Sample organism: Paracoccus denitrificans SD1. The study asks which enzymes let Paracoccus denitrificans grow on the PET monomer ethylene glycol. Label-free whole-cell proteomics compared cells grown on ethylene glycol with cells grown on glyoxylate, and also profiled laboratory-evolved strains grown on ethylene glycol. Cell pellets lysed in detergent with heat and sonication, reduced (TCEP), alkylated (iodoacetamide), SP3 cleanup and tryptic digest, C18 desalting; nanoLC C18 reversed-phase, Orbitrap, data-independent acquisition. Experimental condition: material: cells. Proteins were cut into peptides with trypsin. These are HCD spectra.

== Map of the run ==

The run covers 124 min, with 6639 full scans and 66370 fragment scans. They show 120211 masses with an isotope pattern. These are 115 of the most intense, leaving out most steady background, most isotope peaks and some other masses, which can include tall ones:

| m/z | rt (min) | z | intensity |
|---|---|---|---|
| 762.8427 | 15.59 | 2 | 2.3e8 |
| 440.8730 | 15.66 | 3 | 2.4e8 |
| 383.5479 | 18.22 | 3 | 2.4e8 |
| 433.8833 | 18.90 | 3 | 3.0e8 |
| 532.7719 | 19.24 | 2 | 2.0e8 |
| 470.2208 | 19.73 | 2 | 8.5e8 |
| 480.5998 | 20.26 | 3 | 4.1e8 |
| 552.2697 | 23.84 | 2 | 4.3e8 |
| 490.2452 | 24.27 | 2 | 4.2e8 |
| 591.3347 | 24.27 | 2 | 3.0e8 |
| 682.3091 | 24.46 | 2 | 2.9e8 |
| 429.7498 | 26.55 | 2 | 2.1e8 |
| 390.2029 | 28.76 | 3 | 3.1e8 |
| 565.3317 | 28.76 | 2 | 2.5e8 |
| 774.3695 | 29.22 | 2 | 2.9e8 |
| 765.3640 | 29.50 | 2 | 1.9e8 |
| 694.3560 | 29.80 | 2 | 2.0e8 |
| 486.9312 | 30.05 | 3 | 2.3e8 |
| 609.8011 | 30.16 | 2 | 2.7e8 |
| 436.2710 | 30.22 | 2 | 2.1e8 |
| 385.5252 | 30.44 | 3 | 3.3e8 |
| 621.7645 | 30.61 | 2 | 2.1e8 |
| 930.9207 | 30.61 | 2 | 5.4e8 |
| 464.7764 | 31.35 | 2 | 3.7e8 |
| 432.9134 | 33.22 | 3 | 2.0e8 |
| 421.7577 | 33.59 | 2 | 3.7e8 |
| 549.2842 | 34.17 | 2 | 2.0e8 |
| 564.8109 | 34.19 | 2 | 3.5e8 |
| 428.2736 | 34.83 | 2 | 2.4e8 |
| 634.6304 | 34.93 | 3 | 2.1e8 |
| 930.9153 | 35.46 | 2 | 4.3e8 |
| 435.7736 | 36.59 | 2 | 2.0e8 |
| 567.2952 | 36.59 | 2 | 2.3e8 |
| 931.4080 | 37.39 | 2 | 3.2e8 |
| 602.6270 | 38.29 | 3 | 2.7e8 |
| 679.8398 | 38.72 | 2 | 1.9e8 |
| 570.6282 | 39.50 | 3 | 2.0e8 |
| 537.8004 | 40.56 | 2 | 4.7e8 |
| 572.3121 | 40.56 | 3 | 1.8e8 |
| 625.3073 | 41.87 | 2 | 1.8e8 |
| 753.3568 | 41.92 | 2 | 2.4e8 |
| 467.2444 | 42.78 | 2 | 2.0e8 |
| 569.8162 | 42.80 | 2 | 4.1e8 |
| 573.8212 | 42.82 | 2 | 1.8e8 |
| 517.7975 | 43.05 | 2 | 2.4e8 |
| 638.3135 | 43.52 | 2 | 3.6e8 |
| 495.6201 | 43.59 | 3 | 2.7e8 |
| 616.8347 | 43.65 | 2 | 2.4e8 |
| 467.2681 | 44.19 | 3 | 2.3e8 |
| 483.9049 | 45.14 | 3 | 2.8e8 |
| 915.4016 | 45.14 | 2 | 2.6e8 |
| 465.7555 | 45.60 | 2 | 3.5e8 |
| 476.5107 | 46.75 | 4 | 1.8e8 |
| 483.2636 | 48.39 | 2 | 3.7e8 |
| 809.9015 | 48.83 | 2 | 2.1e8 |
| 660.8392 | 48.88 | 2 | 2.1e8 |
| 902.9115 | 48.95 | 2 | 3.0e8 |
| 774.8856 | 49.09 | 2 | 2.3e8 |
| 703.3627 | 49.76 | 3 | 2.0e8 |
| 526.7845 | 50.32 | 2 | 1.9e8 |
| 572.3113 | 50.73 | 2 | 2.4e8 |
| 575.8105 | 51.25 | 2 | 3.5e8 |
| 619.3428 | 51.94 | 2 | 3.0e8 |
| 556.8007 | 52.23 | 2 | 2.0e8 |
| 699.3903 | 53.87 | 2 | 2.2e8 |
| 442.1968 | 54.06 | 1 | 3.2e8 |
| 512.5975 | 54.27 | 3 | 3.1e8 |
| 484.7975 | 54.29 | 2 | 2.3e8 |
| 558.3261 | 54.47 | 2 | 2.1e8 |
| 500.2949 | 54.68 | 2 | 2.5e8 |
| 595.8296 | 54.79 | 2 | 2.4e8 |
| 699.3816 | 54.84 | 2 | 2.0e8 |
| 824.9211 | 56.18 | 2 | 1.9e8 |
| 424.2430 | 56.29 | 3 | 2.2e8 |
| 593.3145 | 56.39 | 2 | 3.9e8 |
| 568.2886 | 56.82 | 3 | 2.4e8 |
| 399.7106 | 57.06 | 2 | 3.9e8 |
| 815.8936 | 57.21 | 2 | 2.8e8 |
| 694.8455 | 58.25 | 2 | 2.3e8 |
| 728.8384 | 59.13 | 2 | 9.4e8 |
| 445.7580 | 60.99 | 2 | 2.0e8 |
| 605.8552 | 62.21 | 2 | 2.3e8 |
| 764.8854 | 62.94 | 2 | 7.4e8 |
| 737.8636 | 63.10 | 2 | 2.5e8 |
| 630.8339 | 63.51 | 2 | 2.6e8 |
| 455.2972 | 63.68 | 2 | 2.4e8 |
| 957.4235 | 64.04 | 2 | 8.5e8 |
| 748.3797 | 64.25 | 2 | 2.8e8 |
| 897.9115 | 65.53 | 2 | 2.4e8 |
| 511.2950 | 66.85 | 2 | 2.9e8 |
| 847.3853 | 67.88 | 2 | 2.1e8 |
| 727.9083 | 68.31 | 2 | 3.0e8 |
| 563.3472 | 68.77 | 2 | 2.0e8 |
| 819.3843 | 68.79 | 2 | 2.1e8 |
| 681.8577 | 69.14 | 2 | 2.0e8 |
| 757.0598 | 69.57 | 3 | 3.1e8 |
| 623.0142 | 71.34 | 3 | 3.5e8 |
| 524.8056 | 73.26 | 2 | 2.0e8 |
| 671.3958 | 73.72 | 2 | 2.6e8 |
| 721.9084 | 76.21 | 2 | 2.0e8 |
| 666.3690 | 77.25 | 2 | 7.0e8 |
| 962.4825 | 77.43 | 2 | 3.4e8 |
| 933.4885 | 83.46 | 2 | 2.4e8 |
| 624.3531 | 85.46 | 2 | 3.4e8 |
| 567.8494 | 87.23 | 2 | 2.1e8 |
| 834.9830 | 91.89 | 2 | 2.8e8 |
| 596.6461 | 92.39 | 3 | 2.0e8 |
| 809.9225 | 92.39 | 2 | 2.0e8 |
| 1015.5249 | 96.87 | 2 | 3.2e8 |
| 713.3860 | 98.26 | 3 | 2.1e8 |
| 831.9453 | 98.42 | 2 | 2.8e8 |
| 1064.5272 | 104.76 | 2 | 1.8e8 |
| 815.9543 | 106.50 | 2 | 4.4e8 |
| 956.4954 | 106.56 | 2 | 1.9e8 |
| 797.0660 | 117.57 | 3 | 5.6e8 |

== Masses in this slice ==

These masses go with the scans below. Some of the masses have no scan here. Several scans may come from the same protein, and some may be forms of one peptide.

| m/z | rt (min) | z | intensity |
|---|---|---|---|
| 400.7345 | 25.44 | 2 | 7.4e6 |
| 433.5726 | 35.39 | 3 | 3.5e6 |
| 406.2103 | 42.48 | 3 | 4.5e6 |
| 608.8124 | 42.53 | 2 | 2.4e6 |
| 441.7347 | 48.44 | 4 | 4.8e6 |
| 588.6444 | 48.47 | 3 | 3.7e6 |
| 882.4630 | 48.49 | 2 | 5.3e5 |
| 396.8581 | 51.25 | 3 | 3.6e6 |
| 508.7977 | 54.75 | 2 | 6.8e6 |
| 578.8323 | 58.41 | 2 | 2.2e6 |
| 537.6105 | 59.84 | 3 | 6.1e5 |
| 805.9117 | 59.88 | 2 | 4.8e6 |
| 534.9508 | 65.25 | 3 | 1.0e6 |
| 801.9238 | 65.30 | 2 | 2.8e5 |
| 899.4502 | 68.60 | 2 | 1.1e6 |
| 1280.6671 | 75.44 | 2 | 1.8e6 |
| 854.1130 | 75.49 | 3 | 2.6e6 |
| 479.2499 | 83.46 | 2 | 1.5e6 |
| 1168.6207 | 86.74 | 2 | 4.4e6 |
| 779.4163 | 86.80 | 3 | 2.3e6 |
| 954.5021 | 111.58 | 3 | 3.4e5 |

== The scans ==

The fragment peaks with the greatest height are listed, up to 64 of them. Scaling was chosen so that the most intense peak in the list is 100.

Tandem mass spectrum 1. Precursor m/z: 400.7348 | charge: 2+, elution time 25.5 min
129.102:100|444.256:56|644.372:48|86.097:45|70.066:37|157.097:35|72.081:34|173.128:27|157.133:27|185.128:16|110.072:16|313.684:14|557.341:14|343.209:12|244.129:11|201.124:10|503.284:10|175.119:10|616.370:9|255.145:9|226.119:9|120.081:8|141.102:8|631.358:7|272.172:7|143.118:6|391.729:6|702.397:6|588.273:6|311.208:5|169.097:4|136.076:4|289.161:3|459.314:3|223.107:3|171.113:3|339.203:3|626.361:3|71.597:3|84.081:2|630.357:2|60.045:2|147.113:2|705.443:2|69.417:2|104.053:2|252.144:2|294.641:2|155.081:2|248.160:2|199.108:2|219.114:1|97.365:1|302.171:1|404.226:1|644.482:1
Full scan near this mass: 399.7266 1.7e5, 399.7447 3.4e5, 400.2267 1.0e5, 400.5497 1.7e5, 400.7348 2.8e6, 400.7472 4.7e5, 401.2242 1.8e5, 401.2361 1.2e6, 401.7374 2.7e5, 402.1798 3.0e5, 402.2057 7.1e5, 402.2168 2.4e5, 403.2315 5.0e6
Matched peaks: {"175.12": "y(1)", "272.17": "y(2)", "343.21": "y(3)", "444.26": "y(4)", "557.34": "y(5)", "644.37": "y(6)", "157.10": "b(2)", "244.13": "b(3)", "255.15": "y(2)-NH3", "313.68": "y(6)-H2O++", "226.12": "b(3)-H2O", "339.20": "b(4)-H2O", "129.10": "a(2)", "391.73": "parent-H2O++", "141.10": "internal AP-CO", "169.10": "internal AP", "173.13": "internal SL-CO", "201.12": "internal SL", "302.17": "internal SLT", "60.05": "immonium S", "70.07": "immonium P", "72.08": "immonium V", "86.10": "immonium L/I"}
Likeliest peptide: GVSLTAPR (99%)

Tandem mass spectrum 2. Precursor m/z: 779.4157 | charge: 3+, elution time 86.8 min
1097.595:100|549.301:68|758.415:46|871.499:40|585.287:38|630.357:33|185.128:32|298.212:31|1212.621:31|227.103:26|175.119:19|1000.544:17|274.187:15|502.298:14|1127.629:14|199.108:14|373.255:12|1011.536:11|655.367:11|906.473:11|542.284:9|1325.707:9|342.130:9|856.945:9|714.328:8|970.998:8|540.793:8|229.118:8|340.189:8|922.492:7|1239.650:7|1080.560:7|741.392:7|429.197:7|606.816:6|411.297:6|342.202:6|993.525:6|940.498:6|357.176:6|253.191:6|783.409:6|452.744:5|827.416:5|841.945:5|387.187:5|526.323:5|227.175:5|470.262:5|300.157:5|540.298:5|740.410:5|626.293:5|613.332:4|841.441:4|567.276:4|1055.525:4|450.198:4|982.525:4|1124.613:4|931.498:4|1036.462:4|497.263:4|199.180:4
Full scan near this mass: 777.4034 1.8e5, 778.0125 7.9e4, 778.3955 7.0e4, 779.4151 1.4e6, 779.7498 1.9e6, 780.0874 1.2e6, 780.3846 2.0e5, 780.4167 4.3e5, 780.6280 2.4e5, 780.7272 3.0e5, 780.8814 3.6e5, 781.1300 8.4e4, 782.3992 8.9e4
Matched peaks: {"175.12": "y(1)", "274.19": "y(2)", "373.26": "y(3)", "502.30": "y(4)", "630.36": "y(5)", "758.42": "y(6)", "871.50": "y(7)", "1000.54": "y(8)", "1097.60": "y(9)", "549.30": "y(9)++", "1212.62": "y(10)", "606.82": "y(10)++", "1325.71": "y(11)", "841.44": "y(15)++", "185.13": "b(2)", "298.21": "b(3)", "411.30": "b(4)", "526.32": "b(5)", "655.37": "b(6)", "940.50": "b(9)", "1011.54": "b(10)", "1124.61": "b(11)", "1239.65": "b(12)", "613.33": "y(5)-NH3", "740.41": "y(6)-H2O", "741.39": "y(6)-NH3", "982.53": "y(8)-H2O", "1080.56": "y(9)-NH3", "540.30": "y(9)-H2O++", "540.79": "y(9)-NH3++", "922.49": "b(9)-H2O", "993.53": "b(10)-H2O", "199.11": "internal PT", "199.18": "internal LL-CO", "227.10": "internal EP", "227.18": "internal LL", "229.12": "internal LD", "300.16": "internal ALD", "340.19": "internal PEL", "342.13": "internal DEP", "342.20": "internal LLD", "357.18": "internal QEV", "387.19": "internal SALD", "470.26": "internal PTSAL", "585.29": "internal PTSALD", "841.95": "y(15)++ 13C"}
Likeliest peptide: ALLLDEPTSALDPELQQEVVR (99%)

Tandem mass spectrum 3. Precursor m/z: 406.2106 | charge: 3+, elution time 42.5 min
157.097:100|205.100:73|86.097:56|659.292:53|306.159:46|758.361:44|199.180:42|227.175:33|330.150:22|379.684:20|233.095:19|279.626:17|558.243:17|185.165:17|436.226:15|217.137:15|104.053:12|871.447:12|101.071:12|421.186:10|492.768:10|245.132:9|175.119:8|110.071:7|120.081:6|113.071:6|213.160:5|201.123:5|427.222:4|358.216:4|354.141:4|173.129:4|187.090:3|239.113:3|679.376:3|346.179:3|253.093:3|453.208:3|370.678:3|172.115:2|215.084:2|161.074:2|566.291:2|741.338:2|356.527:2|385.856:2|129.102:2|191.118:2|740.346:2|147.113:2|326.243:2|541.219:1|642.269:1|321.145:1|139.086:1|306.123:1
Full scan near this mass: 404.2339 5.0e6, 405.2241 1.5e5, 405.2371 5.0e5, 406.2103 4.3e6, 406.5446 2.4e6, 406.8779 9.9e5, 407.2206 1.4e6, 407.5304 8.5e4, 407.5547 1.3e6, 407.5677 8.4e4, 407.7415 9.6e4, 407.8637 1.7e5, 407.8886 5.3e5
Matched peaks: {"175.12": "y(1)", "306.16": "y(2)", "421.19": "y(3)", "558.24": "y(4)", "279.63": "y(4)++", "659.29": "y(5)", "330.15": "y(5)++", "758.36": "y(6)", "379.68": "y(6)++", "871.45": "y(7)", "436.23": "y(7)++", "492.77": "y(8)++", "233.10": "b(2)", "346.18": "b(3)", "541.22": "y(4)-NH3", "642.27": "y(5)-NH3", "321.15": "y(5)-H2O++", "740.35": "y(6)-H2O", "741.34": "y(6)-NH3", "370.68": "y(6)-H2O++", "427.22": "y(7)-H2O++", "215.08": "b(2)-H2O", "205.10": "a(2)", "173.13": "internal VT-CO", "185.17": "internal LV-CO", "199.18": "internal LL-CO", "201.12": "internal VT", "213.16": "internal LV", "217.14": "internal ML-CO", "227.18": "internal LL", "239.11": "internal TH", "245.13": "internal ML", "253.09": "internal HD", "326.24": "internal LLV", "354.14": "internal THD", "358.22": "internal MLL", "453.21": "internal VTHD", "86.10": "immonium L/I", "104.05": "immonium M", "110.07": "immonium H"}
Likeliest peptide: TMLLVTHDMR (85%); else TMILVTHDMR (15%)
Leucine and isoleucine cannot be told apart here.

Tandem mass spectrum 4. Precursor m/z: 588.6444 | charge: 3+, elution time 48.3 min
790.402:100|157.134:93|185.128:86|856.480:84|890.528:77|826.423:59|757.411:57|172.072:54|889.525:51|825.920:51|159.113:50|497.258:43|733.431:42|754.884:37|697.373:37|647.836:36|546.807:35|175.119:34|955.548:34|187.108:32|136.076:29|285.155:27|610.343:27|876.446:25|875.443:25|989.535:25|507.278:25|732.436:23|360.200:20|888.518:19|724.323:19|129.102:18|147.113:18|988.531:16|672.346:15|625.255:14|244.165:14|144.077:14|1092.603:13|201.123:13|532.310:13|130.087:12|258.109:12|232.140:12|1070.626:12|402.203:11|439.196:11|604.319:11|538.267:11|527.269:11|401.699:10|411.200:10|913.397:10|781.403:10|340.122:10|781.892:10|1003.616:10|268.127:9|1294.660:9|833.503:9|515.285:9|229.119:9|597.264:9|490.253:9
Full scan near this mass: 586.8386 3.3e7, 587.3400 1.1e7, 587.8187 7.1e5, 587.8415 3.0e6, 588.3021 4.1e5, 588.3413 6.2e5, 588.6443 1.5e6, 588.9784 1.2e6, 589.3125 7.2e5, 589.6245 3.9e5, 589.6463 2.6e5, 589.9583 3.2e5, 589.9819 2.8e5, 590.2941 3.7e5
Matched peaks: {"175.12": "y(1)", "232.14": "y(2)", "360.20": "y(3)", "497.26": "y(4)", "610.34": "y(5)", "757.41": "y(6)", "856.48": "y(7)", "955.55": "y(8)", "1092.60": "y(9)", "546.81": "y(9)++", "604.32": "y(10)++", "1294.66": "y(11)", "647.84": "y(11)++", "697.37": "y(12)++", "754.88": "y(13)++", "790.40": "y(14)++", "527.27": "y(14)+++", "825.92": "y(15)++", "185.13": "b(2)", "781.40": "y(14)-H2O++", "781.89": "y(14)-NH3++", "157.13": "a(2)", "159.11": "internal VS-CO", "187.11": "internal VS", "258.11": "internal AAD", "340.12": "internal SDH", "439.20": "internal VSDH", "826.42": "y(15)++ 13C"}
Likeliest peptide: LAADVSDHVVFLHQGR (99%)

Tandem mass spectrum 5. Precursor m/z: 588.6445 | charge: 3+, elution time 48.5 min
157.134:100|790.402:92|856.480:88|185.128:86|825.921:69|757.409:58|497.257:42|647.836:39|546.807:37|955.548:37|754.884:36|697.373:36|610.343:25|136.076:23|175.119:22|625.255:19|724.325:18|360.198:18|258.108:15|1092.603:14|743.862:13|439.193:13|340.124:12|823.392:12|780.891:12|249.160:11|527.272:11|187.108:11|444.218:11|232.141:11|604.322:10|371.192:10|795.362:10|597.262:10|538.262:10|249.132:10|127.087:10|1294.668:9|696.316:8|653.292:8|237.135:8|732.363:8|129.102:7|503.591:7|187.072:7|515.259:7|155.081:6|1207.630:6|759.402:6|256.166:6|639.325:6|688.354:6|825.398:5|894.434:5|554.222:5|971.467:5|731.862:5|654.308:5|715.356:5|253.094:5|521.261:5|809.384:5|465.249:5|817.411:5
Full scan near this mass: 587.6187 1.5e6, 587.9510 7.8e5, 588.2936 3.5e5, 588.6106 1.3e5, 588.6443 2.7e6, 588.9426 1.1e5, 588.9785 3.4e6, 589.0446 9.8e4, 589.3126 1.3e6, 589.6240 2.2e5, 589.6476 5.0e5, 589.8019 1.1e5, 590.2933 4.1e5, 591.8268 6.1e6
Same precursor as scan 4 and at about the same time. The peaks in common include that scan's y(10)++, y(11), y(11)++, y(12)++, y(13)++, y(14)++, y(14)+++ and y(15)++.
Matched peaks: {"175.12": "y(1)", "232.14": "y(2)", "360.20": "y(3)", "497.26": "y(4)", "249.13": "y(4)++", "610.34": "y(5)", "757.41": "y(6)", "856.48": "y(7)", "955.55": "y(8)", "1092.60": "y(9)", "546.81": "y(9)++", "1207.63": "y(10)", "604.32": "y(10)++", "1294.67": "y(11)", "647.84": "y(11)++", "697.37": "y(12)++", "754.88": "y(13)++", "503.59": "y(13)+++", "790.40": "y(14)++", "527.27": "y(14)+++", "825.92": "y(15)++", "185.13": "b(2)", "256.17": "b(3)", "371.19": "b(4)", "809.38": "b(8)", "639.33": "y(11)-NH3++", "817.41": "y(15)-NH3++", "654.31": "b(7)-H2O", "157.13": "a(2)", "187.07": "internal AD", "187.11": "internal VS", "237.14": "internal HV", "253.09": "internal DH", "258.11": "internal AAD", "340.12": "internal SDH", "439.19": "internal VSDH"}
Likeliest peptide: LAADVSDHVVFLHQGR (99%)

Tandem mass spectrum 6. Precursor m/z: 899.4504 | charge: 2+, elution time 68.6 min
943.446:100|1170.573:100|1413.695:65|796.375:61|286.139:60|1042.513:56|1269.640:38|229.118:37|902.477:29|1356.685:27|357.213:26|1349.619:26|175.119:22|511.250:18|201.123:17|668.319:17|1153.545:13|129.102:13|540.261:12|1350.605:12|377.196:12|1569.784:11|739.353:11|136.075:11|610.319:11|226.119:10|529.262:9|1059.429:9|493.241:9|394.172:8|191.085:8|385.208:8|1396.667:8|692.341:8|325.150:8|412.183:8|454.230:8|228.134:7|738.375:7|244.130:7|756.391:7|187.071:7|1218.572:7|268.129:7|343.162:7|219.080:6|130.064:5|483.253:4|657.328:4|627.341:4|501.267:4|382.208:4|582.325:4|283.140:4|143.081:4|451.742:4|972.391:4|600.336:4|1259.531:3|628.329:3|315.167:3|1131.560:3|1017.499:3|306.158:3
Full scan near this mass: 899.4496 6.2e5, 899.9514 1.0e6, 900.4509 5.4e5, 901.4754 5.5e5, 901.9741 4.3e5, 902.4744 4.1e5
Matched peaks: {"175.12": "y(1)", "306.16": "y(2)", "377.20": "y(3)", "540.26": "y(4)", "668.32": "y(5)", "739.35": "y(6)", "796.38": "y(7)", "943.45": "y(8)", "1042.51": "y(9)", "1170.57": "y(10)", "1269.64": "y(11)", "1356.69": "y(12)", "1413.70": "y(13)", "1569.78": "y(15)", "229.12": "b(2)", "286.14": "b(3)", "385.21": "b(4)", "529.26": "b(6)", "628.33": "b(7)", "756.39": "b(8)", "1153.55": "y(10)-NH3", "1396.67": "y(13)-NH3", "268.13": "b(3)-H2O", "511.25": "b(6)-H2O", "610.32": "b(7)-H2O", "738.38": "b(8)-H2O", "201.12": "a(2)", "357.21": "a(4)", "501.27": "a(6)", "600.34": "a(7)", "187.07": "internal EG", "226.12": "internal VGS-H2O", "228.13": "internal VQ", "244.13": "internal VGS", "315.17": "internal SVQ", "343.16": "internal EGVG", "136.08": "immonium Y"}
Likeliest peptide: VEGVGSVQVFGAQYAMR (99%)

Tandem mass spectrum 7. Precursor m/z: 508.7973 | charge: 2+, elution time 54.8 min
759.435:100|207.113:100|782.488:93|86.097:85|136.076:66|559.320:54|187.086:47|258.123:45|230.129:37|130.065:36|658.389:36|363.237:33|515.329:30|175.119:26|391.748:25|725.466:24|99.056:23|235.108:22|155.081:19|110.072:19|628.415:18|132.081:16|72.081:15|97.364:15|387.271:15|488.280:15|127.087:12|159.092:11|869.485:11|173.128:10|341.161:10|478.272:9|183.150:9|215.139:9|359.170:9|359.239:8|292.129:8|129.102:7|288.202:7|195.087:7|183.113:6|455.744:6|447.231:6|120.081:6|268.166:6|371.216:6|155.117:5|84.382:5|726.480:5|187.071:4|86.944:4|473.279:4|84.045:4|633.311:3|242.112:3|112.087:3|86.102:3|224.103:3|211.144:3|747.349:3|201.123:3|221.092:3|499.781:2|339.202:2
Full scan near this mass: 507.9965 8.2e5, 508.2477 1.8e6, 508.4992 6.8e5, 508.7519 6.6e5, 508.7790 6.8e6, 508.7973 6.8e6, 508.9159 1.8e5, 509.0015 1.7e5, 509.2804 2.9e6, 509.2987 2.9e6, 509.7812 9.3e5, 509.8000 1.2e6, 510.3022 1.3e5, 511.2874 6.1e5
Matched peaks: {"175.12": "y(1)", "288.20": "y(2)", "387.27": "y(3)", "515.33": "y(4)", "628.42": "y(5)", "725.47": "y(6)", "363.24": "y(6)++", "782.49": "y(7)", "391.75": "y(7)++", "473.28": "y(8)++", "235.11": "b(2)", "292.13": "b(3)", "207.11": "a(2)", "127.09": "internal GP-CO", "155.08": "internal GP", "183.15": "internal PL-CO", "211.14": "internal PL", "221.09": "internal YG", "268.17": "internal GPL", "339.20": "internal PLQ", "72.08": "immonium V", "84.05": "immonium Q-NH3", "86.10": "immonium L/I", "112.09": "immonium R-NH3", "136.08": "immonium Y"}
Likeliest peptide: AYGPLQVIR (99%)
Another precursor seems to contribute: AWTVAEIAR/2 at m/z 508.78, with b(2) 258.12, b(3) 359.17, y(3) 359.24, y(4) 488.28, y(5) 559.32, y(6) 658.39, y(7) 759.44

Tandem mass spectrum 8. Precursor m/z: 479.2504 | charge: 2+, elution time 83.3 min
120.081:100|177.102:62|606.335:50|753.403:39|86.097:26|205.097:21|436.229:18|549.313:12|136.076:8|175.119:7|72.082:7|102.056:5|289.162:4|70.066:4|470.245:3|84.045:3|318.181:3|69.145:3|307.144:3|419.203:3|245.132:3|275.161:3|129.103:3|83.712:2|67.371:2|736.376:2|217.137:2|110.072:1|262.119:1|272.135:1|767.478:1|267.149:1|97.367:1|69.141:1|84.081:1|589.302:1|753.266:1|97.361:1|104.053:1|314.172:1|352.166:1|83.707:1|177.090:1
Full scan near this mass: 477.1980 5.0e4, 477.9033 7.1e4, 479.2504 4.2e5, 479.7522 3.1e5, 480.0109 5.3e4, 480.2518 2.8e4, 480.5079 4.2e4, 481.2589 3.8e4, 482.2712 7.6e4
Matched peaks: {"175.12": "y(1)", "289.16": "y(2)", "436.23": "y(3)", "549.31": "y(4)", "275.16": "y(4)++", "606.34": "y(5)", "753.40": "y(6)", "205.10": "b(2)", "352.17": "b(3)", "272.14": "y(2)-NH3", "419.20": "y(3)-NH3", "736.38": "y(6)-NH3", "177.10": "a(2)", "470.25": "parent-H2O++", "262.12": "internal FN", "318.18": "internal FGL", "86.10": "immonium L/I", "120.08": "immonium F"}
Likeliest peptide: GFFGLFNR (99%)

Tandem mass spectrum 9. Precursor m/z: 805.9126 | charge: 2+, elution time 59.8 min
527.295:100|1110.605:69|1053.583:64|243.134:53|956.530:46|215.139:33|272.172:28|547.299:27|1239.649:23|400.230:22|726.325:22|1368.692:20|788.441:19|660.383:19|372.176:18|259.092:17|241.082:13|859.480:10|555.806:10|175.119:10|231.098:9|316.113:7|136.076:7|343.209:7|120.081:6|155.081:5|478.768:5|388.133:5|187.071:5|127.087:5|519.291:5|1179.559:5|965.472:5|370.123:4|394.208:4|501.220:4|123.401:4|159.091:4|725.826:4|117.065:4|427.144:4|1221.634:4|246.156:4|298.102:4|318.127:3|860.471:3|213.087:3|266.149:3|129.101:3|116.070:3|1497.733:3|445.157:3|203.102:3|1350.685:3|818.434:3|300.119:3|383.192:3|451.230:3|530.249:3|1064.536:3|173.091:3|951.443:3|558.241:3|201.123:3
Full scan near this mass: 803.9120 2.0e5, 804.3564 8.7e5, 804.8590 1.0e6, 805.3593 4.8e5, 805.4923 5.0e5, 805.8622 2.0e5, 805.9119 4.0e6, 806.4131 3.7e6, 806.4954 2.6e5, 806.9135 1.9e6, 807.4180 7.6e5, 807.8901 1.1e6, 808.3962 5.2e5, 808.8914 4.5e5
Matched peaks: {"175.12": "y(1)", "272.17": "y(2)", "343.21": "y(3)", "400.23": "y(4)", "547.30": "y(5)", "660.38": "y(6)", "788.44": "y(7)", "859.48": "y(8)", "956.53": "y(9)", "478.77": "y(9)++", "1053.58": "y(10)", "527.30": "y(10)++", "1110.61": "y(11)", "555.81": "y(11)++", "1239.65": "y(12)", "1368.69": "y(13)", "1497.73": "y(14)", "243.13": "b(2)", "372.18": "b(3)", "501.22": "b(4)", "558.24": "b(5)", "951.44": "b(9)", "1221.63": "y(12)-H2O", "1350.69": "y(13)-H2O", "215.14": "a(2)", "530.25": "a(5)", "127.09": "internal GP-CO", "155.08": "internal GP", "187.07": "internal EG", "231.10": "internal EE-CO", "241.08": "internal EE-H2O", "259.09": "internal EE", "266.15": "internal PPA", "298.10": "internal EEG-H2O", "316.11": "internal EEG", "370.12": "internal EEE-H2O", "388.13": "internal EEE", "394.21": "internal PPAQ", "445.16": "internal EEEG", "120.08": "immonium F"}
Likeliest peptide: IEEEGPPAQLFGAPR (99%)

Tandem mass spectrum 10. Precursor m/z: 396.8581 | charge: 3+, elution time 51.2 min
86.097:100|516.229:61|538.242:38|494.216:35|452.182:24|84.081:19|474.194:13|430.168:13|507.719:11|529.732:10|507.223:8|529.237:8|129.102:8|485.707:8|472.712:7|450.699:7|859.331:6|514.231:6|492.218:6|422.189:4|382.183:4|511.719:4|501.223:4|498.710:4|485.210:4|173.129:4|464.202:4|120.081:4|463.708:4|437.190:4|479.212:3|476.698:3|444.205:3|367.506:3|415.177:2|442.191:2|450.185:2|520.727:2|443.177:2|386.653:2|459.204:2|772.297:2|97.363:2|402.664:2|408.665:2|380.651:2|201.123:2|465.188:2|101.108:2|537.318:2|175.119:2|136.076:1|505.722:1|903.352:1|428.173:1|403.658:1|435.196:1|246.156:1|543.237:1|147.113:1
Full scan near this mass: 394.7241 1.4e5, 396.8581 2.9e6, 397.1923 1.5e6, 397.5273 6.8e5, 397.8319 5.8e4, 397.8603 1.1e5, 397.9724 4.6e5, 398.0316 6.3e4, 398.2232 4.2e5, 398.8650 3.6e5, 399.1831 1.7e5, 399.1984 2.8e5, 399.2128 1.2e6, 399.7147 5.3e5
Matched peaks: {"175.12": "y(1)", "472.71": "y(8)++", "538.24": "y(9)++", "463.71": "y(8)-H2O++", "464.20": "y(8)-NH3++", "529.24": "y(9)-H2O++", "529.73": "y(9)-NH3++", "485.21": "b(4)-H2O", "86.10": "immonium L/I"}
Likeliest peptide: IMEEEGLDPR (55%)

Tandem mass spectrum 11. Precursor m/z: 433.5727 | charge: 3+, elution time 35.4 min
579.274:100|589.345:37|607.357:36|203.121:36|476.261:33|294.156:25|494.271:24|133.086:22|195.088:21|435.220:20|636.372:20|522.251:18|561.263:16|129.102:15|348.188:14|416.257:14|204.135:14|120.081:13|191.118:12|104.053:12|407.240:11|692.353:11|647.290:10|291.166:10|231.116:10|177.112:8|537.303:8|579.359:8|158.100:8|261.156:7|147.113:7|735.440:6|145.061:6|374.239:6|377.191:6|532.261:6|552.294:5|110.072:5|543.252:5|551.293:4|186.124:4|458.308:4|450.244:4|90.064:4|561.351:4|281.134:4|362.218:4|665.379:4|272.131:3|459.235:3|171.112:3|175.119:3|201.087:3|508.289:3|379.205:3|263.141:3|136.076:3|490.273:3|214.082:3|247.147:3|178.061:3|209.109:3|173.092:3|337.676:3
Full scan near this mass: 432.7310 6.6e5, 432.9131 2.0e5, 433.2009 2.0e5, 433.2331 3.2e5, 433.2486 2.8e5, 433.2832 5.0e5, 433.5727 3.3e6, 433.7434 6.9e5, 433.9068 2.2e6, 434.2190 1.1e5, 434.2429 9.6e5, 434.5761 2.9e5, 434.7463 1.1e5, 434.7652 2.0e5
Matched peaks: {"147.11": "y(1)", "204.14": "y(2)", "291.17": "y(3)", "348.19": "y(4)", "435.22": "y(5)", "522.25": "y(6)", "579.27": "y(7)", "692.35": "y(8)", "195.09": "b(2)", "294.16": "b(3)", "407.24": "b(4)", "494.27": "b(5)", "607.36": "b(6)", "476.26": "b(10)++", "129.10": "y(1)-H2O", "186.12": "y(2)-H2O", "209.11": "y(5)-H2O++", "561.26": "y(7)-H2O", "281.13": "y(7)-H2O++", "337.68": "y(8)-H2O++", "589.35": "b(6)-H2O", "579.36": "a(6)", "145.06": "internal GS", "171.11": "internal IG", "110.07": "immonium H"}
Likeliest peptide: GHVISLIGSSGSGK (99%)

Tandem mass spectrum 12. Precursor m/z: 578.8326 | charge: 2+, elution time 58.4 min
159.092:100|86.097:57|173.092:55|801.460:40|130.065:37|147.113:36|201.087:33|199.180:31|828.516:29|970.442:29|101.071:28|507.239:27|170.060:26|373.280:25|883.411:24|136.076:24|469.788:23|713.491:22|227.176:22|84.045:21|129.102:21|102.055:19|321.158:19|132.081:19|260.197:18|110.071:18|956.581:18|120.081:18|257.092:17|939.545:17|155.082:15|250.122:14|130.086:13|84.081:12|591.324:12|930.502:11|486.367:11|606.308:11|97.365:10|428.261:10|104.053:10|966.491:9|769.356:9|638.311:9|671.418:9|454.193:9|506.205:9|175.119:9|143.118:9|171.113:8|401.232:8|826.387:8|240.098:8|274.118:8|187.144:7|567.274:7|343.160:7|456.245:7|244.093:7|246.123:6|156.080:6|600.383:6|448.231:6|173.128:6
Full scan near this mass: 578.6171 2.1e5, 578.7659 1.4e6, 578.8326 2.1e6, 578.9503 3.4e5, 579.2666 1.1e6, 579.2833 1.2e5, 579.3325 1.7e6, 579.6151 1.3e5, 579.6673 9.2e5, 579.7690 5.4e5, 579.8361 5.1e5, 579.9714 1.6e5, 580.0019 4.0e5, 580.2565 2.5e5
Matched peaks: {"147.11": "y(1)", "260.20": "y(2)", "373.28": "y(3)", "486.37": "y(4)", "713.49": "y(7)", "828.52": "y(8)", "956.58": "y(9)", "201.09": "b(2)", "129.10": "y(1)-H2O", "130.09": "y(1)-NH3", "939.55": "y(9)-NH3", "469.79": "y(9)-H2O++", "173.09": "a(2)", "343.16": "internal DGGL", "84.05": "immonium E-H2O", "84.08": "immonium K-NH3", "86.10": "immonium L/I", "101.07": "immonium Q", "102.06": "immonium E"}
Likeliest peptide: AEQDGGLILLK (99%)

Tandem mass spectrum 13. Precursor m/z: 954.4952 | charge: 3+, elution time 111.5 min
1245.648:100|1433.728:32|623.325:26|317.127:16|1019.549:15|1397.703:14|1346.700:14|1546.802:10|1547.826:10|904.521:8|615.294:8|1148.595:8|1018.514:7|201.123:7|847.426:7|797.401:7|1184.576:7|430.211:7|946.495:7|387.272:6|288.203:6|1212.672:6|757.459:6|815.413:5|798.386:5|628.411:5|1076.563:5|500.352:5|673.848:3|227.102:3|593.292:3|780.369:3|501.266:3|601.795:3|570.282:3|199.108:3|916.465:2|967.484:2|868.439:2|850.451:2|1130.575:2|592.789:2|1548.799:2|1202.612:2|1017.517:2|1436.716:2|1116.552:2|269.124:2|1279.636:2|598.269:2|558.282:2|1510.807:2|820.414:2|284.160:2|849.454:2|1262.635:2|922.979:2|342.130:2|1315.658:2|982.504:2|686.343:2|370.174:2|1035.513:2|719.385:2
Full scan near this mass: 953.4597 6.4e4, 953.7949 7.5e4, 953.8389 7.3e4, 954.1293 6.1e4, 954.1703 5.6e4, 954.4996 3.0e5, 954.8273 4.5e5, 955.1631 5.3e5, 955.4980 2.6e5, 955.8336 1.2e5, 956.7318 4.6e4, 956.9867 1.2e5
Matched peaks: {"288.20": "y(2)", "387.27": "y(3)", "500.35": "y(4)", "628.41": "y(5)", "757.46": "y(6)", "904.52": "y(7)", "1019.55": "y(8)", "1148.60": "y(9)", "1245.65": "y(10)", "623.33": "y(10)++", "1346.70": "y(11)", "673.85": "y(11)++", "1433.73": "y(12)", "1546.80": "y(13)", "317.13": "b(3)", "430.21": "b(4)", "615.29": "b(6)", "815.41": "b(8)", "916.47": "b(9)", "1315.66": "b(13)", "501.27": "y(8)-H2O++", "1130.58": "y(9)-H2O", "598.27": "b(6)-NH3", "797.40": "b(8)-H2O", "798.39": "b(8)-NH3", "1184.58": "b(12)-H2O", "199.11": "internal TP", "201.12": "internal TV", "227.10": "internal PE", "342.13": "internal PED"}
Likeliest peptide: GQMLNATVTAQSLLSTPEDFEQIVLR (99%)

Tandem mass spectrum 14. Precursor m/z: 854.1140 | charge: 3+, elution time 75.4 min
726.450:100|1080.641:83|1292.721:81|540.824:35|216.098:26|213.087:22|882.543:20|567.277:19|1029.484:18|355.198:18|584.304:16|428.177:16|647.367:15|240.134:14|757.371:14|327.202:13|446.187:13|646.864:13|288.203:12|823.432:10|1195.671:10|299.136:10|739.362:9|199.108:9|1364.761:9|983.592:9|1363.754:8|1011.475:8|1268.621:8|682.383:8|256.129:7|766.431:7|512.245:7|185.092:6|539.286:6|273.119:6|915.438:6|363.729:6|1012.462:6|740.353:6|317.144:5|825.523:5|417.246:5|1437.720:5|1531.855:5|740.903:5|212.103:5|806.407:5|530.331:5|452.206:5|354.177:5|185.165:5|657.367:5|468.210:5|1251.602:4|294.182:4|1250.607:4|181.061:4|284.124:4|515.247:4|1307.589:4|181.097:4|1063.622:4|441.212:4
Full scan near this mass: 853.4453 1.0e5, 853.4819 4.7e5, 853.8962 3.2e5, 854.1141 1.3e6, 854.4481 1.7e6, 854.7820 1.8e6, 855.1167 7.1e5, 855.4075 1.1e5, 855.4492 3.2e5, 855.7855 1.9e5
Matched peaks: {"288.20": "y(2)", "417.25": "y(3)", "530.33": "y(4)", "726.45": "y(6)", "363.73": "y(6)++", "825.52": "y(7)", "882.54": "y(8)", "983.59": "y(9)", "1080.64": "y(10)", "540.82": "y(10)++", "1195.67": "y(11)", "1292.72": "y(12)", "646.86": "y(12)++", "1363.75": "y(13)", "682.38": "y(13)++", "1531.86": "y(15)", "766.43": "y(15)++", "216.10": "b(2)", "317.14": "b(3)", "446.19": "b(4)", "757.37": "b(7)", "915.44": "b(9)", "1029.48": "b(10)", "1268.62": "b(13)", "1063.62": "y(10)-NH3", "299.14": "b(3)-H2O", "428.18": "b(4)-H2O", "739.36": "b(7)-H2O", "740.35": "b(7)-NH3", "1011.48": "b(10)-H2O", "1012.46": "b(10)-NH3", "1250.61": "b(13)-H2O", "181.10": "internal PT-H2O", "185.09": "internal PD-CO", "199.11": "internal PT", "212.10": "internal NP", "213.09": "internal PD", "240.13": "internal PAA", "256.13": "internal PTG", "273.12": "internal SAN", "284.12": "internal APD", "354.18": "internal ANPA", "355.20": "internal PTGV", "468.21": "internal PDPTG", "567.28": "internal PDPTGV", "584.30": "internal PTISAN", "647.37": "y(12)++ 13C", "1251.60": "b(13)-H2O 13C", "1364.76": "y(13) 13C"}
Likeliest peptide: SQTEPTISANPAAPDPTGVPVIEIR (99%)

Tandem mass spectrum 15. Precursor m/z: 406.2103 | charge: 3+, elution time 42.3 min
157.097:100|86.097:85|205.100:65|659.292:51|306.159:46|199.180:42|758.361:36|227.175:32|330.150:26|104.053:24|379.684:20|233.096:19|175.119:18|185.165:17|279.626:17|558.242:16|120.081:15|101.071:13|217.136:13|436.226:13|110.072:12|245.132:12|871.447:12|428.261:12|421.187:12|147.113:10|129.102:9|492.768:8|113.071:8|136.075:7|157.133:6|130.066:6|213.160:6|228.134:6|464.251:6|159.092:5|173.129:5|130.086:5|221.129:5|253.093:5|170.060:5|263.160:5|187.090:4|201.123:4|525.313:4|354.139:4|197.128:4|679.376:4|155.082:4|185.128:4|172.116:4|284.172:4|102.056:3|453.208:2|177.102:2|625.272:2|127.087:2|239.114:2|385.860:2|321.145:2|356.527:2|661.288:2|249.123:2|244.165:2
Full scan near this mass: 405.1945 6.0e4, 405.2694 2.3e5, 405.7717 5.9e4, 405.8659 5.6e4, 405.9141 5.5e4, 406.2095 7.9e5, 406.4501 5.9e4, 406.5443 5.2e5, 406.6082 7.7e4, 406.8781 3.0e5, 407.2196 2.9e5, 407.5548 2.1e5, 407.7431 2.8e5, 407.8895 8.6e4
Same precursor as scan 3 and at about the same time. Shared peaks include scan 3's y(4)++, y(5), y(5)++, y(6), y(6)++, y(7), y(7)++ and y(8)++.
Matched peaks: {"175.12": "y(1)", "306.16": "y(2)", "421.19": "y(3)", "558.24": "y(4)", "279.63": "y(4)++", "659.29": "y(5)", "330.15": "y(5)++", "758.36": "y(6)", "379.68": "y(6)++", "871.45": "y(7)", "436.23": "y(7)++", "492.77": "y(8)++", "233.10": "b(2)", "321.15": "y(5)-H2O++", "205.10": "a(2)", "173.13": "internal VT-CO", "185.17": "internal LV-CO", "199.18": "internal LL-CO", "201.12": "internal VT", "213.16": "internal LV", "217.14": "internal ML-CO", "227.18": "internal LL", "239.11": "internal TH", "245.13": "internal ML", "253.09": "internal HD", "354.14": "internal THD", "453.21": "internal VTHD", "86.10": "immonium L/I", "104.05": "immonium M", "110.07": "immonium H"}
Likeliest peptide: TMLLVTHDMR (85%); else TMILVTHDMR (15%)
Leucine and isoleucine cannot be told apart here.

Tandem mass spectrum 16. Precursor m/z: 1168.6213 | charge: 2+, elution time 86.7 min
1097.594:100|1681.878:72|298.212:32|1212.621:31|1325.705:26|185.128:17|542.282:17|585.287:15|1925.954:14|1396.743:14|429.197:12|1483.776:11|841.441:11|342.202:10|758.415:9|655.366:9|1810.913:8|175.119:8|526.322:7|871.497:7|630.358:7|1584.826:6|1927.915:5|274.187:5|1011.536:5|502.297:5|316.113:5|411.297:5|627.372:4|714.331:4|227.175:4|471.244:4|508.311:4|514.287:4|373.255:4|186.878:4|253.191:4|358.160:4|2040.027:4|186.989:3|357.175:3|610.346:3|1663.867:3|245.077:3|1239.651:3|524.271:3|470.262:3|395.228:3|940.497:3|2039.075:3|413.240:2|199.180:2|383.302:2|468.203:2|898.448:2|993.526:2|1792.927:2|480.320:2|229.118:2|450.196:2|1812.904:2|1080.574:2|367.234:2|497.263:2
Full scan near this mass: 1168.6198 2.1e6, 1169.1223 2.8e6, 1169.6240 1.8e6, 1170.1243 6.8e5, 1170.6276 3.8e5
The same neutral mass as scan 2, in a different charge state and at about the same time. Shared peaks include scan 2's y(4), y(5), y(6), y(7), y(9), y(10), y(11) and y(15)++.
Matched peaks: {"175.12": "y(1)", "274.19": "y(2)", "373.26": "y(3)", "502.30": "y(4)", "630.36": "y(5)", "758.42": "y(6)", "871.50": "y(7)", "1097.59": "y(9)", "1212.62": "y(10)", "1325.71": "y(11)", "1396.74": "y(12)", "1483.78": "y(13)", "1584.83": "y(14)", "1681.88": "y(15)", "841.44": "y(15)++", "1810.91": "y(16)", "1925.95": "y(17)", "185.13": "b(2)", "298.21": "b(3)", "411.30": "b(4)", "526.32": "b(5)", "655.37": "b(6)", "940.50": "b(9)", "1011.54": "b(10)", "1239.65": "b(12)", "1080.57": "y(9)-NH3", "1663.87": "y(15)-H2O", "508.31": "b(5)-H2O", "993.53": "b(10)-H2O", "383.30": "a(4)", "627.37": "a(6)", "199.18": "internal LL-CO", "227.18": "internal LL", "229.12": "internal LD", "245.08": "internal DE", "342.20": "internal LLD", "357.18": "internal QEV", "358.16": "internal LDE", "470.26": "internal PTSAL", "471.24": "internal LLDE", "585.29": "internal PTSALD"}
Likeliest peptide: ALLLDEPTSALDPELQQEVVR (99%)

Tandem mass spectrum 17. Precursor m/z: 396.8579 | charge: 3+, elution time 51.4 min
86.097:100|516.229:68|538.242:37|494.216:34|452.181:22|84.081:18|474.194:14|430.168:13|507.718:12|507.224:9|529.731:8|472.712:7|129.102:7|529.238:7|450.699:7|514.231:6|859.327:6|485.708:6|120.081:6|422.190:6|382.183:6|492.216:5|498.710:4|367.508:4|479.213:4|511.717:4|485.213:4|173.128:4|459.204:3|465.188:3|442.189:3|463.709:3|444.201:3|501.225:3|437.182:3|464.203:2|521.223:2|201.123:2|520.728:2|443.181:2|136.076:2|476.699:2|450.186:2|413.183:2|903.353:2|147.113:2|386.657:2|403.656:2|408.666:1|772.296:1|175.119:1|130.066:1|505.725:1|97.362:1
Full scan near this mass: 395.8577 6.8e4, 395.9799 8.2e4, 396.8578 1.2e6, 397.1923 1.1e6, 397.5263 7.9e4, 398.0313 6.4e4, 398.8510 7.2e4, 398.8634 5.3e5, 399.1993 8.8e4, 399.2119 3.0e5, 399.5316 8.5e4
Matched peaks: {"175.12": "y(1)", "472.71": "y(8)++", "538.24": "y(9)++", "463.71": "y(8)-H2O++", "464.20": "y(8)-NH3++", "529.24": "y(9)-H2O++", "529.73": "y(9)-NH3++", "485.21": "b(4)-H2O", "86.10": "immonium L/I"}
Likeliest peptide: IMEEEGLDPR (65%)

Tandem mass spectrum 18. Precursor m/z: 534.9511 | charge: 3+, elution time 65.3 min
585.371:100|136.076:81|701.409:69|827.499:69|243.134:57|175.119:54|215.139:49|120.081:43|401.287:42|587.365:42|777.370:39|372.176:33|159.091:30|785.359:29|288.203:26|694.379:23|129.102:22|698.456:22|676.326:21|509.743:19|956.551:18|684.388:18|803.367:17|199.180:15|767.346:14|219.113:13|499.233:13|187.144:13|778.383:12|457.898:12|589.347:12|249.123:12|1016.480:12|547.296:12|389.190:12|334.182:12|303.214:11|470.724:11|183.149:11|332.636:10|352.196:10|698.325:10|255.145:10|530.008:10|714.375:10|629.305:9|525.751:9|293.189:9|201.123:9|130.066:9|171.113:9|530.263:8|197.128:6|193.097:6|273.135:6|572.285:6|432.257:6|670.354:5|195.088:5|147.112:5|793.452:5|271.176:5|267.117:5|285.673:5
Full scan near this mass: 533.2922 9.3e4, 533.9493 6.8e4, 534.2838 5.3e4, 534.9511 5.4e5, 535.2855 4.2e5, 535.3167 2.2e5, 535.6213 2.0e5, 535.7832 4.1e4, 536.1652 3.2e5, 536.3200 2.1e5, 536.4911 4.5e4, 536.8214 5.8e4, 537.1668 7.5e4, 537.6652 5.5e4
Matched peaks: {"175.12": "y(1)", "288.20": "y(2)", "401.29": "y(3)", "587.37": "y(4)", "701.41": "y(5)", "215.14": "b(2)", "352.20": "b(3)", "572.29": "b(5)", "629.31": "b(6)", "803.37": "b(8)", "1016.48": "b(10)", "271.18": "y(2)-NH3", "285.67": "y(4)-NH3++", "684.39": "y(5)-NH3", "197.13": "b(2)-H2O", "698.33": "b(7)-H2O", "785.36": "b(8)-H2O", "187.14": "a(2)", "195.09": "internal HG", "136.08": "immonium Y", "159.09": "immonium W"}
Likeliest peptide: TIHGYGSSVNWLIR (99%)

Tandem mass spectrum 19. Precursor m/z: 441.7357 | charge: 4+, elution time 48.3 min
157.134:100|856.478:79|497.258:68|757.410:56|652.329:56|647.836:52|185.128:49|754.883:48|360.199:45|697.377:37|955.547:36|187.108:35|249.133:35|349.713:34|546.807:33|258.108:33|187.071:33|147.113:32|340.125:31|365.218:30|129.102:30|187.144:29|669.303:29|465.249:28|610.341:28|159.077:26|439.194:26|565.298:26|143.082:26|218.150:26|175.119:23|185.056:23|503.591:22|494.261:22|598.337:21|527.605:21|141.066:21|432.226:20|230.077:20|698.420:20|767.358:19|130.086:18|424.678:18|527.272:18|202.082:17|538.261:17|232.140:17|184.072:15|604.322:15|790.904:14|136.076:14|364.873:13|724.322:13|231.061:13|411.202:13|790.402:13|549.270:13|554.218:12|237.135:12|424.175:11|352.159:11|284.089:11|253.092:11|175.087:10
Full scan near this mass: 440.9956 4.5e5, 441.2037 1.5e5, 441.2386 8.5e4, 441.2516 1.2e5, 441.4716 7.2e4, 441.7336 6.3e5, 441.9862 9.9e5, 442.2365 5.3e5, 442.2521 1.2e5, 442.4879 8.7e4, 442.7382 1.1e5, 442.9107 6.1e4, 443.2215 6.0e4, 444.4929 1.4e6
Same neutral mass as scan 5, in a different charge state and at about the same time. The peaks in common include scan 5's y(9)++, y(10)++, y(11)++, y(12)++, y(13)++, y(13)+++, y(14)++ and y(14)+++.
Matched peaks: {"175.12": "y(1)", "232.14": "y(2)", "360.20": "y(3)", "497.26": "y(4)", "249.13": "y(4)++", "610.34": "y(5)", "757.41": "y(6)", "856.48": "y(7)", "955.55": "y(8)", "546.81": "y(9)++", "364.87": "y(9)+++", "604.32": "y(10)++", "647.84": "y(11)++", "432.23": "y(11)+++", "697.38": "y(12)++", "465.25": "y(12)+++", "754.88": "y(13)++", "503.59": "y(13)+++", "790.40": "y(14)++", "527.27": "y(14)+++", "185.13": "b(2)", "157.13": "a(2)", "143.08": "internal AA", "159.08": "internal AD-CO", "187.07": "internal AD", "187.11": "internal VS", "237.14": "internal HV", "253.09": "internal DH", "258.11": "internal AAD", "340.13": "internal SDH", "352.16": "internal DHV", "439.19": "internal VSDH", "527.61": "y(14)+++ 13C", "790.90": "y(14)++ 13C"}
Likeliest peptide: LAADVSDHVVFLHQGR (99%)

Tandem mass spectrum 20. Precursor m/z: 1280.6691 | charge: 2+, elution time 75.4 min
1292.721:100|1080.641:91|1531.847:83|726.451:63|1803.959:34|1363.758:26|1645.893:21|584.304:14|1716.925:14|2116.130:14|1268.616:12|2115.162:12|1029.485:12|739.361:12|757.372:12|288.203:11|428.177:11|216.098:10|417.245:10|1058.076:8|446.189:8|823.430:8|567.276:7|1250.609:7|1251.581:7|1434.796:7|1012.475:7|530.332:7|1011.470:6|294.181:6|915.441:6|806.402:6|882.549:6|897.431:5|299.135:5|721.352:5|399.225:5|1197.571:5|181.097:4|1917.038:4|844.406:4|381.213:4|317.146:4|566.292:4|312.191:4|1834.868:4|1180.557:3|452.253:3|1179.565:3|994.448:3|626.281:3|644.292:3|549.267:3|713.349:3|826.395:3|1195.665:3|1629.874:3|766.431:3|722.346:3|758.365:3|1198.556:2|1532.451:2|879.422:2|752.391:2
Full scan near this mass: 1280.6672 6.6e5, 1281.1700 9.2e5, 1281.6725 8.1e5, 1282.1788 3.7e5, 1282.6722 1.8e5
Same neutral mass as scan 14, in a different charge state and at about the same time. The peaks in common include that scan's y(6), y(8), y(10), y(11), y(12), y(13), y(15) and y(15)++.
Matched peaks: {"288.20": "y(2)", "417.25": "y(3)", "530.33": "y(4)", "726.45": "y(6)", "882.55": "y(8)", "1080.64": "y(10)", "1195.67": "y(11)", "1292.72": "y(12)", "1363.76": "y(13)", "1434.80": "y(14)", "1531.85": "y(15)", "766.43": "y(15)++", "1645.89": "y(16)", "1716.93": "y(17)", "1803.96": "y(18)", "1917.04": "y(19)", "2115.16": "y(21)", "1058.08": "y(21)++", "216.10": "b(2)", "317.15": "b(3)", "446.19": "b(4)", "644.29": "b(6)", "757.37": "b(7)", "844.41": "b(8)", "915.44": "b(9)", "1029.49": "b(10)", "1197.57": "b(12)", "1268.62": "b(13)", "1834.87": "b(19)", "299.14": "b(3)-H2O", "428.18": "b(4)-H2O", "626.28": "b(6)-H2O", "739.36": "b(7)-H2O", "826.40": "b(8)-H2O", "897.43": "b(9)-H2O", "1011.47": "b(10)-H2O", "1179.57": "b(12)-H2O", "1180.56": "b(12)-NH3", "1250.61": "b(13)-H2O", "1251.58": "b(13)-NH3", "294.18": "internal PTI-H2O", "312.19": "internal PTI", "399.23": "internal PTIS", "452.25": "internal PTGVP", "549.27": "internal PAAPDP", "567.28": "internal PDPTGV", "584.30": "internal PTISAN", "1012.48": "b(10)-H2O 13C"}
Likeliest peptide: SQTEPTISANPAAPDPTGVPVIEIR (99%)

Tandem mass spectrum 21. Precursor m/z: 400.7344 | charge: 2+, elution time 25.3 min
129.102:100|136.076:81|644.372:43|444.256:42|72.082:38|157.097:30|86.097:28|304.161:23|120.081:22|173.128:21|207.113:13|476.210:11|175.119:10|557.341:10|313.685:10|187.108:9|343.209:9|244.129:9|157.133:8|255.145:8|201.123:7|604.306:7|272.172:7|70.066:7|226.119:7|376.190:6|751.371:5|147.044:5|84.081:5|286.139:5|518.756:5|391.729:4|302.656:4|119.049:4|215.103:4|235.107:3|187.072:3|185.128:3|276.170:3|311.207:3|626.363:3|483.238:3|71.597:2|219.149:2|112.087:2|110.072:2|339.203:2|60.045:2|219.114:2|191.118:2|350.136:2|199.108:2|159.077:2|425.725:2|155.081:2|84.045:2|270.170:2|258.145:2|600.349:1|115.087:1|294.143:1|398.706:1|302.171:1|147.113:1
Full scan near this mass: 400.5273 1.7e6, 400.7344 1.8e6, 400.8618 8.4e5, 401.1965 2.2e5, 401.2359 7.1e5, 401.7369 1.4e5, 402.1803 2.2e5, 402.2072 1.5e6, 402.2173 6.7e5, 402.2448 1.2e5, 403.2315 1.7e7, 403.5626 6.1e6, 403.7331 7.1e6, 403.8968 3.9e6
Same precursor as scan 1 and at about the same time. Shared peaks include scan 1's b(2), b(3), y(1), y(2), y(3), y(4), y(5) and y(6).
Matched peaks: {"175.12": "y(1)", "272.17": "y(2)", "343.21": "y(3)", "444.26": "y(4)", "557.34": "y(5)", "644.37": "y(6)", "157.10": "b(2)", "244.13": "b(3)", "255.15": "y(2)-NH3", "270.17": "y(5)-H2O++", "626.36": "y(6)-H2O", "313.69": "y(6)-H2O++", "226.12": "b(3)-H2O", "339.20": "b(4)-H2O", "129.10": "a(2)", "391.73": "parent-H2O++", "173.13": "internal SL-CO", "187.11": "internal VS", "201.12": "internal SL", "302.17": "internal SLT", "60.05": "immonium S", "70.07": "immonium P", "72.08": "immonium V", "86.10": "immonium L/I", "112.09": "immonium R-NH3"}
Likeliest peptide: GVSLTAPR (99%)
Another precursor seems to contribute: YADVFKGDER/3 at m/z 400.53, with b(2) 235.11, y(2) 304.16, b(3) 350.14, y(4) 476.21, y(5) 604.31, y(6) 751.37

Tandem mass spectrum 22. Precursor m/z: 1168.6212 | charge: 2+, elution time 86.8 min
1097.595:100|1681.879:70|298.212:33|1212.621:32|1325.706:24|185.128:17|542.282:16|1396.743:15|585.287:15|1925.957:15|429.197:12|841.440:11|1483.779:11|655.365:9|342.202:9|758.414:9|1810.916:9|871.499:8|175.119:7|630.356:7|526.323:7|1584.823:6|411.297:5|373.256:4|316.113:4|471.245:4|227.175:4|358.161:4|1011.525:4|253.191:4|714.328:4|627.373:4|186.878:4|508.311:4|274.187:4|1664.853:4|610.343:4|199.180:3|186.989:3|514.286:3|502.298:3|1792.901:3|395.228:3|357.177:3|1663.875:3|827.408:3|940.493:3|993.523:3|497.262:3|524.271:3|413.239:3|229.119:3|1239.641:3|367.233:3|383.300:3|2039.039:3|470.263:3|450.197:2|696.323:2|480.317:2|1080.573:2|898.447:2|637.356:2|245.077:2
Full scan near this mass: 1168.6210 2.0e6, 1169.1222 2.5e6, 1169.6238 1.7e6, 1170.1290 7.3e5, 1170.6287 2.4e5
The same precursor as scan 16 and at about the same time. Recurring here: scan 16's y(11), y(12), y(13), y(14), y(15), y(15)++, y(16) and y(17).
Matched peaks: {"175.12": "y(1)", "274.19": "y(2)", "373.26": "y(3)", "502.30": "y(4)", "630.36": "y(5)", "758.41": "y(6)", "871.50": "y(7)", "1097.60": "y(9)", "1212.62": "y(10)", "1325.71": "y(11)", "1396.74": "y(12)", "1483.78": "y(13)", "1584.82": "y(14)", "1681.88": "y(15)", "841.44": "y(15)++", "1810.92": "y(16)", "1925.96": "y(17)", "2039.04": "y(18)", "185.13": "b(2)", "298.21": "b(3)", "411.30": "b(4)", "526.32": "b(5)", "655.37": "b(6)", "940.49": "b(9)", "1239.64": "b(12)", "1080.57": "y(9)-NH3", "1663.88": "y(15)-H2O", "1664.85": "y(15)-NH3", "1792.90": "y(16)-H2O", "508.31": "b(5)-H2O", "637.36": "b(6)-H2O", "993.52": "b(10)-H2O", "383.30": "a(4)", "627.37": "a(6)", "199.18": "internal LL-CO", "227.18": "internal LL", "229.12": "internal LD", "245.08": "internal DE", "342.20": "internal LLD", "357.18": "internal QEV", "358.16": "internal LDE", "470.26": "internal PTSAL", "471.25": "internal LLDE", "585.29": "internal PTSALD"}
Likeliest peptide: ALLLDEPTSALDPELQQEVVR (99%)

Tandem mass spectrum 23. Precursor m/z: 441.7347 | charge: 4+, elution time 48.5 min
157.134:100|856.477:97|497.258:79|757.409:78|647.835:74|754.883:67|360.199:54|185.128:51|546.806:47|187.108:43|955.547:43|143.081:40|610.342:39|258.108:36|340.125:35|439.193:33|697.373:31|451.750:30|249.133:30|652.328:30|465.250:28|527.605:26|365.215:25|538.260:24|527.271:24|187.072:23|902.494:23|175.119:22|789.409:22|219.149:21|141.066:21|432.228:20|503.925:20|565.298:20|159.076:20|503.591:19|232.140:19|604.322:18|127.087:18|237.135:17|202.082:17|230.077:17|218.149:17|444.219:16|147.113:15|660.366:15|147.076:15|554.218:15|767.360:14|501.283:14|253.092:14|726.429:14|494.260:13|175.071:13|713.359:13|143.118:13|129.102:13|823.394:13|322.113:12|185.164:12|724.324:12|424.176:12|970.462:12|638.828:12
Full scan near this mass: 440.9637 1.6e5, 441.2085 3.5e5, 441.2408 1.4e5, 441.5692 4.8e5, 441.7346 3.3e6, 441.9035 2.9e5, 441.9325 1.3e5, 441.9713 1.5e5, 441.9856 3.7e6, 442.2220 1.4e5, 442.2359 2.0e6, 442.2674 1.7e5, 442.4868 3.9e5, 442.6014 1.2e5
The same neutral mass as scan 4, in a different charge state and at about the same time. The peaks in common include scan 4's y(7), y(8), y(9)++, y(10)++, y(11)++, y(12)++, y(13)++ and y(14)+++.
Matched peaks: {"175.12": "y(1)", "232.14": "y(2)", "360.20": "y(3)", "497.26": "y(4)", "249.13": "y(4)++", "610.34": "y(5)", "757.41": "y(6)", "856.48": "y(7)", "955.55": "y(8)", "546.81": "y(9)++", "604.32": "y(10)++", "647.84": "y(11)++", "432.23": "y(11)+++", "697.37": "y(12)++", "465.25": "y(12)+++", "754.88": "y(13)++", "503.59": "y(13)+++", "527.27": "y(14)+++", "185.13": "b(2)", "638.83": "y(11)-H2O++", "157.13": "a(2)", "143.08": "internal AA", "159.08": "internal AD-CO", "187.07": "internal AD", "187.11": "internal VS", "237.14": "internal HV", "253.09": "internal DH", "258.11": "internal AAD", "322.11": "internal SDH-H2O", "340.13": "internal SDH", "439.19": "internal VSDH", "503.93": "y(13)+++ 13C", "527.61": "y(14)+++ 13C"}
Likeliest peptide: LAADVSDHVVFLHQGR (99%)

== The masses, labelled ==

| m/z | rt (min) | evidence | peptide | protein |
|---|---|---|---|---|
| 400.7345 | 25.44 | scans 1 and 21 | GVSLTAPR | Amino acid ABC transporter ATP-binding protein, PAAT family (A1B8C9) |
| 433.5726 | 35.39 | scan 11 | GHVISLIGSSGSGK | Amino acid ABC transporter ATP-binding protein, PAAT family (A1B8C9) |
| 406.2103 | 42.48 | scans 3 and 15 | TMLLVTHDMR | Amino acid ABC transporter ATP-binding protein, PAAT family (A1B8C9) |
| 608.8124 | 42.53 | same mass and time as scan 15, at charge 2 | TMLLVTHDMR | Amino acid ABC transporter ATP-binding protein, PAAT family (A1B8C9) |
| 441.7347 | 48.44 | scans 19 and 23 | LAADVSDHVVFLHQGR | Amino acid ABC transporter ATP-binding protein, PAAT family (A1B8C9) |
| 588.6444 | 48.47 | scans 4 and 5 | LAADVSDHVVFLHQGR | Amino acid ABC transporter ATP-binding protein, PAAT family (A1B8C9) |
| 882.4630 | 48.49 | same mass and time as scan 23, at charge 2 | LAADVSDHVVFLHQGR | Amino acid ABC transporter ATP-binding protein, PAAT family (A1B8C9) |
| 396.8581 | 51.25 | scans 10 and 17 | IMEEEGLDPR (uncertain) | Efflux pump membrane transporter (A1B2Y4), if the peptide is right |
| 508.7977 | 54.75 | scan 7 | AYGPLQVIR | Amino acid ABC transporter ATP-binding protein, PAAT family (A1B8C9) |
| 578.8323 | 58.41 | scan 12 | AEQDGGLILLK | Efflux pump membrane transporter (A1B2Y4) |
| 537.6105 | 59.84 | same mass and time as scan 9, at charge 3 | IEEEGPPAQLFGAPR | Amino acid ABC transporter ATP-binding protein, PAAT family (A1B8C9) |
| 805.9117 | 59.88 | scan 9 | IEEEGPPAQLFGAPR | Amino acid ABC transporter ATP-binding protein, PAAT family (A1B8C9) |
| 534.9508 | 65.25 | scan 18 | TIHGYGSSVNWLIR | Efflux pump membrane transporter (A1B2Y4) |
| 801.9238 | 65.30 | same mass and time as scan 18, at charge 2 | TIHGYGSSVNWLIR | Efflux pump membrane transporter (A1B2Y4) |
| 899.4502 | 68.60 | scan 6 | VEGVGSVQVFGAQYAMR | Efflux pump membrane transporter (A1B2Y4) |
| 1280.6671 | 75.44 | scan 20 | SQTEPTISANPAAPDPTGVPVIEIR | Amino acid ABC transporter ATP-binding protein, PAAT family (A1B8C9) |
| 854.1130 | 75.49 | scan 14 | SQTEPTISANPAAPDPTGVPVIEIR | Amino acid ABC transporter ATP-binding protein, PAAT family (A1B8C9) |
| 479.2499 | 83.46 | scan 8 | GFFGLFNR | Efflux pump membrane transporter (A1B2Y4) |
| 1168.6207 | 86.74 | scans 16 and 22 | ALLLDEPTSALDPELQQEVVR | Amino acid ABC transporter ATP-binding protein, PAAT family (A1B8C9) |
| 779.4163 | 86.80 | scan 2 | ALLLDEPTSALDPELQQEVVR | Amino acid ABC transporter ATP-binding protein, PAAT family (A1B8C9) |
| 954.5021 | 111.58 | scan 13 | GQMLNATVTAQSLLSTPEDFEQIVLR | Efflux pump membrane transporter (A1B2Y4) |

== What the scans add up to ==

- Scans 1, 2, 3, 4, 5, 7, 9, 11, 14, 15, 16, 19, 20, 21, 22 and 23: 8 peptides of Amino acid ABC transporter ATP-binding protein, PAAT family (Pden_3706, A1B8C9). These scans cover residues 2-26, 31-61, 188-208 and 219-259 of its 273 residues.
- Scans 6, 8, 12, 13 and 18: 5 peptides of Efflux pump membrane transporter (Pden_1781, A1B2Y4). These scans cover residues 169-185, 227-263, 507-514 and 519-532 of its 691 residues. Scans 10 and 17 may belong here too.